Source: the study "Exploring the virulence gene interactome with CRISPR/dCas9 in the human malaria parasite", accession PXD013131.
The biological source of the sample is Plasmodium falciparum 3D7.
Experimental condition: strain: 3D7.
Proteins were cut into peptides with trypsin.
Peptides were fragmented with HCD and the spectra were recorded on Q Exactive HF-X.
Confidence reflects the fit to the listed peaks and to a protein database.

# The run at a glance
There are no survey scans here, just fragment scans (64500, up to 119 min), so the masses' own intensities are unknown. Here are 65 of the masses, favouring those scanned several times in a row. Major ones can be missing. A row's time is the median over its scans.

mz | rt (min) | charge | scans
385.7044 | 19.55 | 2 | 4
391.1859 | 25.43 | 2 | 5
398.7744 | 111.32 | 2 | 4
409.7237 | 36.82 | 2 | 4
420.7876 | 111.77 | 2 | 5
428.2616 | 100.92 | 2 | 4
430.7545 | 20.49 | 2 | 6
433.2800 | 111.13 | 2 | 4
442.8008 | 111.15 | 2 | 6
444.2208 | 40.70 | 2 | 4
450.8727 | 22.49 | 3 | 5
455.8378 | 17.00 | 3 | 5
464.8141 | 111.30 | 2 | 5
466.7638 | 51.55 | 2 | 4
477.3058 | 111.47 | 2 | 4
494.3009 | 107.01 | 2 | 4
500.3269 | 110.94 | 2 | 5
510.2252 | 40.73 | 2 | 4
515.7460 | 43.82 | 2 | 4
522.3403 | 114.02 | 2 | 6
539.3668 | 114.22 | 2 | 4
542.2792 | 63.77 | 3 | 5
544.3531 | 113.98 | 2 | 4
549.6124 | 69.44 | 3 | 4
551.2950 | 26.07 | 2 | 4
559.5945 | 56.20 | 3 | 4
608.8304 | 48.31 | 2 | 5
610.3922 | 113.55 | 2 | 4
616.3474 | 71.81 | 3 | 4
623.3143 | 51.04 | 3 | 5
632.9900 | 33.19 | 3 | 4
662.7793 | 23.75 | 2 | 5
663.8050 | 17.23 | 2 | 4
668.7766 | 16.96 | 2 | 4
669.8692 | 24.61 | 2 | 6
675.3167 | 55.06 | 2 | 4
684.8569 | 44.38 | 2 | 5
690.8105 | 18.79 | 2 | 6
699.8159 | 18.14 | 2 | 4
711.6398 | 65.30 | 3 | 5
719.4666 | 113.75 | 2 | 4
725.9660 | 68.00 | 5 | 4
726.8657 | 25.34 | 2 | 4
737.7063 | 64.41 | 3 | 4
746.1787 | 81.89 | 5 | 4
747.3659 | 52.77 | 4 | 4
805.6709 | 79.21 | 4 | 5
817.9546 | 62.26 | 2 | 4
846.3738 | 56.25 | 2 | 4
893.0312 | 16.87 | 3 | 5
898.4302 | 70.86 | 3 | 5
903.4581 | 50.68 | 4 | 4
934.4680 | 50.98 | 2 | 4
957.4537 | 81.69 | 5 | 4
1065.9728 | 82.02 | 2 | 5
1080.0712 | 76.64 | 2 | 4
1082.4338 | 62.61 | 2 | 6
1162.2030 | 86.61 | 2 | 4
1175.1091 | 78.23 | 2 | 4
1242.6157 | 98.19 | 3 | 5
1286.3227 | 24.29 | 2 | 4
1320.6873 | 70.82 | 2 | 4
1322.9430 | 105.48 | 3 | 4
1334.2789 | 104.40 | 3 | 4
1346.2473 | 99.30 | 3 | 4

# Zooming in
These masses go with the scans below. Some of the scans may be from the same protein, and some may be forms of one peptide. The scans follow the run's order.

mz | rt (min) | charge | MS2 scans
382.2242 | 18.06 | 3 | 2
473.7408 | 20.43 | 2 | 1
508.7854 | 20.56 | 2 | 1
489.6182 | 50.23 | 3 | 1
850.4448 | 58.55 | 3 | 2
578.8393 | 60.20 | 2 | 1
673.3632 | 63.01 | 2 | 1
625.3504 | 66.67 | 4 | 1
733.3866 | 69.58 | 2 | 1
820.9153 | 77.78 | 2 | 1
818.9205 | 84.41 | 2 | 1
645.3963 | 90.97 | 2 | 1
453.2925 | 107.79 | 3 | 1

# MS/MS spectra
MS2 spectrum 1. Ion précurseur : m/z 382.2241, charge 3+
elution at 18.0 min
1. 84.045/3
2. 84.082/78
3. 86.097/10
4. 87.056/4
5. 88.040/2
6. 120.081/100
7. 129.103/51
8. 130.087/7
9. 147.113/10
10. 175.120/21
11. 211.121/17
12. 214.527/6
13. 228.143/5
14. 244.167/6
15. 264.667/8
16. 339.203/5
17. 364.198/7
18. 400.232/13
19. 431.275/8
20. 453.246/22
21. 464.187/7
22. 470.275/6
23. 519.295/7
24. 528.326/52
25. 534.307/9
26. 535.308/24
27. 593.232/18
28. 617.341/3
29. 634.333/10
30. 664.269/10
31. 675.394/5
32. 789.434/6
Peptide call: KVQNFPQRK
Est. probability: 0.99
Source protein: 60S ribosomal protein L35, putative (PF3D7_1124900, Q8IIB4)
What each peak is:
m/z 120.081: imm(F)
m/z 84.082: imm(K-NH3)
m/z 528.326: y_4+
m/z 129.103: y_1-H2O+
m/z 453.246: b_4-NH3+
m/z 147.113: y_1+
m/z 431.275: y_3+
m/z 264.667: y_4++
m/z 130.087: y_1-NH3+
m/z 789.434: y_6+
m/z 470.275: b_4+
m/z 675.394: y_5+
m/z 339.203: b_3-NH3+
m/z 87.056: imm(N)
m/z 84.045: imm(Q-NH3)
m/z 617.341: b_5+

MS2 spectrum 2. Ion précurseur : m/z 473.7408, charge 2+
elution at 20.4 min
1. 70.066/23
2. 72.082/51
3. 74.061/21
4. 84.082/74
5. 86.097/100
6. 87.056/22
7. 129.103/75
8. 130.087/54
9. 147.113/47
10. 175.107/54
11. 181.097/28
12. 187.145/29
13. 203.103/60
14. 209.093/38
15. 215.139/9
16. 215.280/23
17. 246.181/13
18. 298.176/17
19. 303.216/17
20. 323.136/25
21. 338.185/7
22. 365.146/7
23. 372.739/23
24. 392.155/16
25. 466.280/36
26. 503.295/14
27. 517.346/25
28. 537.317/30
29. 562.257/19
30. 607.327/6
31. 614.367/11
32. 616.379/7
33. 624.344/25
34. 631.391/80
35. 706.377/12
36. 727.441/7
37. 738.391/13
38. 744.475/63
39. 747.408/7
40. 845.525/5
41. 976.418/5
Peptide call: [Gln->pyro-Glu]-QPNSAYRK
Est. probability: 0.99
Source protein: 40S ribosomal protein S23, putative (PF3D7_0306900, O97248)
What each peak is:
m/z 129.103: y_1-H2O+
m/z 84.082: imm(K-NH3)
m/z 130.087: y_1-NH3+
m/z 147.113: y_1+
m/z 209.093: b_2+
m/z 466.280: y_3+
m/z 537.317: y_4+
m/z 181.097: a_2+
m/z 323.136: b_3+
m/z 624.344: y_5+
m/z 70.066: imm(P)
m/z 87.056: imm(N)
m/z 303.216: y_2+
m/z 392.155: b_4-H2O+
m/z 738.391: y_6+
m/z 607.327: y_5-NH3+

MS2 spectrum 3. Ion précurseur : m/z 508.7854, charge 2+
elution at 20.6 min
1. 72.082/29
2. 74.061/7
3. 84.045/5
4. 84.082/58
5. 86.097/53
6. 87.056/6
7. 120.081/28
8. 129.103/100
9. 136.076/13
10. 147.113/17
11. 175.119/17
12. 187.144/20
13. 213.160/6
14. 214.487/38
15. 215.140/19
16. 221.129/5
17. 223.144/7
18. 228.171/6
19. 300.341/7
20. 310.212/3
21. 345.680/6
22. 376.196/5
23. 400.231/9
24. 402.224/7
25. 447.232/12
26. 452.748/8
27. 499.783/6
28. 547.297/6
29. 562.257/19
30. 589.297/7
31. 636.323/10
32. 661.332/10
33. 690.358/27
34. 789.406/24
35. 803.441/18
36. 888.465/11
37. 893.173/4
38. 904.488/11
Compared with scan 1, this peptide measures about 128.09 Da lighter. Moved by the same mass: that scan's y_4+ to 400.231 (y_3+ here), y_5+ to 547.297 (y_4+ here), y_6+ to 661.332 (y_5+ here).
Peptide call: KVQNFPQR
Est. probability: 0.99
Source protein: 60S ribosomal protein L35, putative (PF3D7_1124900, Q8IIB4)
What each peak is:
m/z 84.082: imm(K-NH3)
m/z 72.082: imm(V)
m/z 120.081: imm(F)
m/z 789.406: y_6+
m/z 175.119: y_1+
m/z 888.465: y_7+
m/z 661.332: y_5+
m/z 400.231: y_3+
m/z 228.171: b_2+
m/z 547.297: y_4+
m/z 87.056: imm(N)
m/z 499.783: precursor-H2O++
m/z 84.045: imm(Q-NH3)

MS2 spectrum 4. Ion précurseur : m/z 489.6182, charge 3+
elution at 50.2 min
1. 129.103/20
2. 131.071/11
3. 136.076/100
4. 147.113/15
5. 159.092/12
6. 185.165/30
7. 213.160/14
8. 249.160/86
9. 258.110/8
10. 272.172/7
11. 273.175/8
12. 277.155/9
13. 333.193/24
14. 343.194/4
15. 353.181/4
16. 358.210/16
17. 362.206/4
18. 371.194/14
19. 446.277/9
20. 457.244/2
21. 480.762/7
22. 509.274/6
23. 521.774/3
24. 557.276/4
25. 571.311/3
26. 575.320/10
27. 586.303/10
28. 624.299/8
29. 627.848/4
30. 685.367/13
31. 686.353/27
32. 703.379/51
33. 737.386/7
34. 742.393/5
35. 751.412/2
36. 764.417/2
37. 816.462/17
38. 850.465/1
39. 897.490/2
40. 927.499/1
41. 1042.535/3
Peptide call: VLLVDGKGVPMPNK
Est. probability: 0.99
Source protein: Alpha-2-macroglobulin (A2M, Q7SIH1, Bos taurus), a common contaminant
What each peak is:
m/z 185.165: a_2+
m/z 129.103: y_1-H2O+
m/z 358.210: y_3+
m/z 147.113: y_1+
m/z 213.160: b_2+
m/z 685.367: y_6+
m/z 586.303: y_5+
m/z 742.393: y_7+
m/z 627.848: y_12++
m/z 343.194: y_6++
m/z 571.311: y_11++
m/z 521.774: y_10++
m/z 1042.535: y_10+
m/z 927.499: y_9+

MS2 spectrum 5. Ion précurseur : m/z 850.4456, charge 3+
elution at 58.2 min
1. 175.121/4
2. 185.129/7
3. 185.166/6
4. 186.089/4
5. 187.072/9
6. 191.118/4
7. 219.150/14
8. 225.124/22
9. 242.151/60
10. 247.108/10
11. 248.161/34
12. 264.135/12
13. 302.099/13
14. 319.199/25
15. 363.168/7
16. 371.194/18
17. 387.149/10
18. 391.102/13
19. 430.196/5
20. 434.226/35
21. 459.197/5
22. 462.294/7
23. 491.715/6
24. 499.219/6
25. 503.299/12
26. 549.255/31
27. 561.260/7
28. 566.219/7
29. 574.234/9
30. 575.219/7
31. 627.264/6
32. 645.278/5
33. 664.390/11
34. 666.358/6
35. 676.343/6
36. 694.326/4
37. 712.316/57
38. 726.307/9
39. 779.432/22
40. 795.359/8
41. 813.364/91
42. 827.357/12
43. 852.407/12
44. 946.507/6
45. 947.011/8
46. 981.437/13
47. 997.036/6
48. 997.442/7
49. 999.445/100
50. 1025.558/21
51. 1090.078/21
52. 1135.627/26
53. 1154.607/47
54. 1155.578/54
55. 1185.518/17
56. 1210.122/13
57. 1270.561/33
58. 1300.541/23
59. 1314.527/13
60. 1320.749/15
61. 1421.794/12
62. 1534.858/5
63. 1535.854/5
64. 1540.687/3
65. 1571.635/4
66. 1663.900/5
Peptide call: IQEEGTEVELTGKGATEITTTITK
Est. probability: 0.99
Source protein: Alpha-2-macroglobulin (A2M, Q7SIH1, Bos taurus), a common contaminant
What each peak is:
m/z 242.151: b_2+
m/z 1154.607: y_22++
m/z 248.161: y_2+
m/z 1135.627: y_11+
m/z 225.124: b_2-NH3+
m/z 1090.078: y_21++
m/z 1025.558: y_20++
m/z 371.194: b_3+
m/z 1320.749: y_13+
m/z 1210.122: y_23-NH3++
m/z 1421.794: y_14+
m/z 664.390: y_6+
m/z 947.011: y_18++ isotope
m/z 462.294: y_4+
m/z 997.442: b_9-H2O+
m/z 946.507: y_18++
m/z 997.036: y_19++
m/z 1535.854: y_15+ isotope
m/z 1663.900: y_16+
m/z 1534.858: y_15+

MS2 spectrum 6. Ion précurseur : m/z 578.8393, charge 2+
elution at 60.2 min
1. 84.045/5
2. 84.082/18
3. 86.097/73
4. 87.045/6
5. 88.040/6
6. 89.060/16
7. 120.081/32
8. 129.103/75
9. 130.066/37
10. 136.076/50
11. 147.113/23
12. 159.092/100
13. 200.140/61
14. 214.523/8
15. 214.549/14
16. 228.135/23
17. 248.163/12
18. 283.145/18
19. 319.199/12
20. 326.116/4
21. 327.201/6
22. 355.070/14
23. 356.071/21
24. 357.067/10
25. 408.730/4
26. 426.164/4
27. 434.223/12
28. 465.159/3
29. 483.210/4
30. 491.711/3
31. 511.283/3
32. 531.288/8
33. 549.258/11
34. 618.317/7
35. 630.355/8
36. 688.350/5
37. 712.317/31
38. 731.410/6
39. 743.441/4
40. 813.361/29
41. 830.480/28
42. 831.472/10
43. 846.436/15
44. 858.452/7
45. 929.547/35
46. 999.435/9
Peptide call: NIVSIVNIER
Est. probability: 0.98
Source protein: Translation initiation factor SUI1, putative (PF3D7_0907600, Q8I375)
What each peak is:
m/z 86.097: imm(L/I)
m/z 200.140: a_2+
m/z 929.547: y_8+
m/z 830.480: y_7+
m/z 228.135: b_2+
m/z 531.288: y_4+
m/z 630.355: y_5+
m/z 327.201: b_3+
m/z 84.045: imm(E-H2O)
m/z 743.441: y_6+

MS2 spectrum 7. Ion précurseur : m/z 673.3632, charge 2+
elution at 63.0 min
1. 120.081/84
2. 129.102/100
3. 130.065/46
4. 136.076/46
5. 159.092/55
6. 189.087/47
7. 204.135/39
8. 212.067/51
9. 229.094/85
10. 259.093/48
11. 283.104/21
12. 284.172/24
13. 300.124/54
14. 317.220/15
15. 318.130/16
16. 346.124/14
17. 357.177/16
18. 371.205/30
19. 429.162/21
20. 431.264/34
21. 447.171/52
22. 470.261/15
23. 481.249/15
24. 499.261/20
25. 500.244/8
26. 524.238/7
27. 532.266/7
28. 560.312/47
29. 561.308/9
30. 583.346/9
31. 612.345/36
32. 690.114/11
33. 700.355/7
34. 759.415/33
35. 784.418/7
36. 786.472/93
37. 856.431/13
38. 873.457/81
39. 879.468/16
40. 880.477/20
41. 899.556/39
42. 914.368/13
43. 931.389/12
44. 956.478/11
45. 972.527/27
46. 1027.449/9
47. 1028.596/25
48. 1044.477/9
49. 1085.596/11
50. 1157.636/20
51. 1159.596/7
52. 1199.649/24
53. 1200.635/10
Peptide call: TSEEILLENIGK
Est. probability: 0.99
Source protein: 26S proteasome regulatory subunit RPN11, putative (PF3D7_1368100, Q8ID28)
What each peak is:
m/z 129.102: y_1-H2O+
m/z 786.472: y_7+
m/z 300.124: b_3-H2O+
m/z 447.171: b_4+
m/z 189.087: b_2+
m/z 560.312: y_5+
m/z 204.135: y_2+
m/z 899.556: y_8+
m/z 431.264: y_4+
m/z 1028.596: y_9+
m/z 429.162: b_4-H2O+
m/z 1157.636: y_10+
m/z 357.177: LEN internal
m/z 318.130: b_3+
m/z 317.220: y_3+
m/z 470.261: LLEN internal
m/z 346.124: SEE internal
Another precursor seems to contribute: NNAEEMKNLVNFLQSHK, 3+, precursor 672.67. Ions: b_2+ 229.094, y_2+ 284.172, y_3+ 371.205, y_4+ 499.261, y_5+ 612.345, y_6+ 759.415, y_7+ 873.457, b_8+ 931.389, y_8+ 972.527, b_9+ 1044.477, y_10+ 1199.649

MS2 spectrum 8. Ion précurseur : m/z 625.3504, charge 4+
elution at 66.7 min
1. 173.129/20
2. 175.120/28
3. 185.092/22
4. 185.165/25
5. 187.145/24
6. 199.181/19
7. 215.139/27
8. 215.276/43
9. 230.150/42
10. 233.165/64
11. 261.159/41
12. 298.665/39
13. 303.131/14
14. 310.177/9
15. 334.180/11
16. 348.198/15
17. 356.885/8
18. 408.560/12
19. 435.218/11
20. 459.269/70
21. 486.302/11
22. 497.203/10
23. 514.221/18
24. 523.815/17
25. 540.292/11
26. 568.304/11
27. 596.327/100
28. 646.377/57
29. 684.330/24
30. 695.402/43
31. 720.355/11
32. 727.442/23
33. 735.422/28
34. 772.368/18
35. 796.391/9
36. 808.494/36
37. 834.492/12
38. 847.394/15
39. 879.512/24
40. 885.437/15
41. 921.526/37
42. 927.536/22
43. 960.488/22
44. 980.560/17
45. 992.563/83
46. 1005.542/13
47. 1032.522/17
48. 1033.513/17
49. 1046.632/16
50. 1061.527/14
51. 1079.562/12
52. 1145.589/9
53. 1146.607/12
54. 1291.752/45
Peptide call: QTTSNIGYLTKPTLTALVHGLNR
Est. probability: 0.90
Source protein: 26S proteasome regulatory subunit RPN11, putative (PF3D7_1368100, Q8ID28)
What each peak is:
m/z 596.327: y_5+
m/z 459.269: y_4+
m/z 646.377: y_12++
m/z 1291.752: y_12+
m/z 695.402: y_6+
m/z 230.150: TK internal
m/z 298.665: y_5++
m/z 808.494: y_7+
m/z 175.120: y_1+
m/z 215.139: LT internal
m/z 879.512: y_8+
m/z 187.145: LT-CO internal
m/z 684.330: b_7-H2O+
m/z 960.488: b_9-H2O+
m/z 927.536: y_17++
m/z 514.221: b_5-H2O+
m/z 980.560: y_9+
m/z 847.394: b_8-H2O+
m/z 348.198: y_6++
m/z 1061.527: b_10-H2O+
m/z 303.131: TSN internal

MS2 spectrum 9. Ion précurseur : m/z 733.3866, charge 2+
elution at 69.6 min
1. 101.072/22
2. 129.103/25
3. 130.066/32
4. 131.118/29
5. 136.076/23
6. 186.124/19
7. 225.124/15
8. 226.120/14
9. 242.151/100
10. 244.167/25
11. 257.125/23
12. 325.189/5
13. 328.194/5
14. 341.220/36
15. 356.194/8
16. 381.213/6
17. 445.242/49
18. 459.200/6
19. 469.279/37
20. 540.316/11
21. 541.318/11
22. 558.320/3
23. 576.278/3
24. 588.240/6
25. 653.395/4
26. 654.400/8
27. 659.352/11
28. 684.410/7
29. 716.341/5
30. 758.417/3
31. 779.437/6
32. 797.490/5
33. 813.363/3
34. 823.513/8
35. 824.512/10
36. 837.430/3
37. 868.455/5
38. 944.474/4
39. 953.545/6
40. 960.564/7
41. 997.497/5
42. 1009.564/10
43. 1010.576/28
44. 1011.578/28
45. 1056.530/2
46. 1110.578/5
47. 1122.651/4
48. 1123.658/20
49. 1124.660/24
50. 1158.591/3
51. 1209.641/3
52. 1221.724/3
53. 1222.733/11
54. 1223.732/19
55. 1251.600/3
Peptide call: GAQVLEFYIPSNK
Est. probability: 0.99
Source protein: Translation initiation factor SUI1, putative (PF3D7_0907600, Q8I375)
What each peak is:
m/z 445.242: y_4+
m/z 469.279: b_5+
m/z 341.220: QVL internal
m/z 129.103: y_1-H2O+
m/z 257.125: b_3+
m/z 136.076: imm(Y)
m/z 101.072: a_2+
m/z 540.316: y_5-H2O+
m/z 356.194: b_4+
m/z 1110.578: y_9+
m/z 997.497: y_8+
m/z 868.455: y_7+
m/z 558.320: y_5+
m/z 1209.641: y_10+

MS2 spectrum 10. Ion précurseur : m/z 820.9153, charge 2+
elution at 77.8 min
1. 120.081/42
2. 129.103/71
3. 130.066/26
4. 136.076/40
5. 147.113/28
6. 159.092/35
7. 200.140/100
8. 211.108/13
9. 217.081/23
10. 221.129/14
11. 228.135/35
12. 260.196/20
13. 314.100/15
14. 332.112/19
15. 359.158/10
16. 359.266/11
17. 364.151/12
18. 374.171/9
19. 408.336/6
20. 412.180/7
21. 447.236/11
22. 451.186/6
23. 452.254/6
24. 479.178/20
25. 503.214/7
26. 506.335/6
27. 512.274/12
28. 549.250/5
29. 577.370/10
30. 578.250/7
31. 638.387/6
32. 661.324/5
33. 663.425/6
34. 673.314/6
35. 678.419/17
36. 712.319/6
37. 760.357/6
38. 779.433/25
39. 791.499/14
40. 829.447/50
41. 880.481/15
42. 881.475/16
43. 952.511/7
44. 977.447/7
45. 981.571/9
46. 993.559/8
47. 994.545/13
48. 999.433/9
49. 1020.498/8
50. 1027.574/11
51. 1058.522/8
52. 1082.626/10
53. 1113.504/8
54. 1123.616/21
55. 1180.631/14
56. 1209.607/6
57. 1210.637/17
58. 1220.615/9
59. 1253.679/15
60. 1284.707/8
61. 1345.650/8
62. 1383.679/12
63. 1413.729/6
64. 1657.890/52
Peptide call: GNSEGNTW[Trp->Kynurenin]LTAFVLK
Est. probability: 0.90
Source protein: Alpha-2-macroglobulin (A2M, Q7SIH1, Bos taurus), a common contaminant
What each peak is:
m/z 129.103: y_1-H2O+
m/z 120.081: imm(F)
m/z 159.092: imm(W)
m/z 147.113: y_1+
m/z 260.196: y_2+
m/z 678.419: y_6+
m/z 1253.679: y_11+
m/z 791.499: y_7+
m/z 359.266: y_3+
m/z 577.370: y_5+
m/z 1082.626: y_9+
m/z 981.571: y_8+
m/z 506.335: y_4+

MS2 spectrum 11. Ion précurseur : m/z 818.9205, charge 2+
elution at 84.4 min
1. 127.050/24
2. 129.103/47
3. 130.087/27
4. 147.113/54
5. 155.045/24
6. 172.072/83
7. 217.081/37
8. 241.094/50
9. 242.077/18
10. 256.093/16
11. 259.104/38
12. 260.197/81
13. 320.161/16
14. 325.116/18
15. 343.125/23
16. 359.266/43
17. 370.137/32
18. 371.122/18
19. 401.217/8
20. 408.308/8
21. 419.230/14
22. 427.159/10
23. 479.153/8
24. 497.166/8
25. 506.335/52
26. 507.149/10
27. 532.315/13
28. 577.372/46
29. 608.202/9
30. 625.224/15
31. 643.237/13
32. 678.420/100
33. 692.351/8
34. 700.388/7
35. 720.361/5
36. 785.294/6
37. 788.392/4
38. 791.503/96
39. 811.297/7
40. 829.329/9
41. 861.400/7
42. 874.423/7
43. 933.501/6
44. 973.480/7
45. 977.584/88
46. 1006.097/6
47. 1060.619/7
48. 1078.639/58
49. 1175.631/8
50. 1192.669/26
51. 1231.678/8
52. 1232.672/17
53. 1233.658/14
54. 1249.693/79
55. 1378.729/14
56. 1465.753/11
Against scan 10, the neutral mass is about 3.99 Da lighter. The peaks in common include that scan's y_1+, y_2+, y_3+, y_4+, y_5+, y_6+ and y_7+. Moved by the same mass: scan 10's y_8+ to 977.584, y_9+ to 1078.639, y_11+ to 1249.693.
Peptide call: GNSEGNTWLTAFVLK
Est. probability: 0.99
Source protein: Alpha-2-macroglobulin (A2M, Q7SIH1, Bos taurus), a common contaminant
What each peak is:
m/z 678.420: y_6+
m/z 791.503: y_7+
m/z 977.584: y_8+
m/z 172.072: b_2+
m/z 260.197: y_2+
m/z 1249.693: y_11+
m/z 1078.639: y_9+
m/z 147.113: y_1+
m/z 506.335: y_4+
m/z 241.094: b_3-H2O+
m/z 129.103: y_1-H2O+
m/z 577.372: y_5+
m/z 359.266: y_3+
m/z 259.104: b_3+
m/z 217.081: SE internal
m/z 370.137: b_4-H2O+
m/z 130.087: y_1-NH3+
m/z 1192.669: y_10+
m/z 155.045: b_2-NH3+
m/z 371.122: b_4-NH3+
m/z 242.077: b_3-NH3+
m/z 1232.672: y_11-NH3+
m/z 320.161: TAF internal
m/z 419.230: TAFV internal
m/z 1378.729: y_12+
m/z 643.237: b_7-NH3+
m/z 427.159: b_5-H2O+
m/z 1231.678: y_11-H2O+
m/z 401.217: TWL internal
m/z 1060.619: y_9-H2O+

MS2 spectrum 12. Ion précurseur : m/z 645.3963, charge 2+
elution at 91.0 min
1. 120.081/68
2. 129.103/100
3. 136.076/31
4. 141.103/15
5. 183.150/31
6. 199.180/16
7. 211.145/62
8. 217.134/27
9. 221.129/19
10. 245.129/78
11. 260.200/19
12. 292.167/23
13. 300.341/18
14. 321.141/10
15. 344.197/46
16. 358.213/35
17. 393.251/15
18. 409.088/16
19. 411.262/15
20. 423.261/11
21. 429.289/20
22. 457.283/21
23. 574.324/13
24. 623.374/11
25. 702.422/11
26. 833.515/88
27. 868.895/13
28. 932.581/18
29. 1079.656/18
Peptide call: LPFVPLSIYKL
Est. probability: 0.99
Source protein: Aminomethyltransferase, mitochondrial, putative (PF3D7_1365500, Q8I6T0)
What each peak is:
m/z 833.515: y_7+
m/z 245.129: PF internal
m/z 120.081: imm(F)
m/z 211.145: b_2+
m/z 344.197: PFV internal
m/z 358.213: b_3+
m/z 183.150: a_2+
m/z 136.076: imm(Y)
m/z 217.134: PF-CO internal
m/z 292.167: YK internal
m/z 457.283: b_4+
m/z 429.289: a_4+
m/z 260.200: y_2+
m/z 932.581: y_8+
m/z 1079.656: y_9+
m/z 411.262: PLSI internal
m/z 574.324: PLSIY internal
m/z 623.374: y_5+
m/z 702.422: PLSIYK internal
m/z 423.261: y_3+

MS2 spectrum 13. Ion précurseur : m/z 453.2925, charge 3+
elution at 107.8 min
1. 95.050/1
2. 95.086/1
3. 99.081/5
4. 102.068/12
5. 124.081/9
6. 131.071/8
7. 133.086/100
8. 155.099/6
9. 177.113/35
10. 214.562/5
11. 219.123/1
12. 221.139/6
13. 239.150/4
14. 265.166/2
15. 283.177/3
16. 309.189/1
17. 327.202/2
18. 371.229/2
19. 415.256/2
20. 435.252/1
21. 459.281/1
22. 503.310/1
Peptide call: unassigned

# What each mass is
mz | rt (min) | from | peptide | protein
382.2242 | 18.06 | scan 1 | KVQNFPQRK | 60S ribosomal protein L35, putative (Q8IIB4)
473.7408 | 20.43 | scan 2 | [Gln->pyro-Glu]-QPNSAYRK | 40S ribosomal protein S23, putative (O97248)
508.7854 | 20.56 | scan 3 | KVQNFPQR | 60S ribosomal protein L35, putative (Q8IIB4)
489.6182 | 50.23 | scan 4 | VLLVDGKGVPMPNK | A2M of Bos taurus, a contaminant
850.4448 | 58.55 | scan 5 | IQEEGTEVELTGKGATEITTTITK | A2M of Bos taurus, a contaminant
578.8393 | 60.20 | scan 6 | NIVSIVNIER | Translation initiation factor SUI1, putative (Q8I375)
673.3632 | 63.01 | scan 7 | TSEEILLENIGK | 26S proteasome regulatory subunit RPN11, putative (Q8ID28)
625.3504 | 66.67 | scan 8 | QTTSNIGYLTKPTLTALVHGLNR | 26S proteasome regulatory subunit RPN11, putative (Q8ID28)
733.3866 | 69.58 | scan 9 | GAQVLEFYIPSNK | Translation initiation factor SUI1, putative (Q8I375)
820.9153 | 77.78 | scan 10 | GNSEGNTW[Trp->Kynurenin]LTAFVLK | A2M of Bos taurus, a contaminant
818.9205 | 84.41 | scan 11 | GNSEGNTWLTAFVLK | A2M of Bos taurus, a contaminant
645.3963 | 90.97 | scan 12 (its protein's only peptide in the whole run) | LPFVPLSIYKL | Aminomethyltransferase, mitochondrial, putative (Q8I6T0) (rests on one peptide)
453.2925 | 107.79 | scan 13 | no label | -

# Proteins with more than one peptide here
- Scans 1 and 3: 2 peptides of 60S ribosomal protein L35, putative (PF3D7_1124900, Q8IIB4). These scans cover residues 109-117 of its 124 residues.
- Scans 4, 5, 10 and 11: 3 peptides of Alpha-2-macroglobulin (A2M, Q7SIH1, Bos taurus), a common contaminant. These scans cover residues 326-349, 369-382 and 1070-1084 of its 1510 residues.
- Scans 6 and 9: 2 peptides of Translation initiation factor SUI1, putative (PF3D7_0907600, Q8I375). These scans cover residues 542-551 and 600-612 of its 818 residues.
- Scans 7 and 8: 2 peptides of 26S proteasome regulatory subunit RPN11, putative (PF3D7_1368100, Q8ID28). These scans cover residues 178-200 and 268-279 of its 311 residues.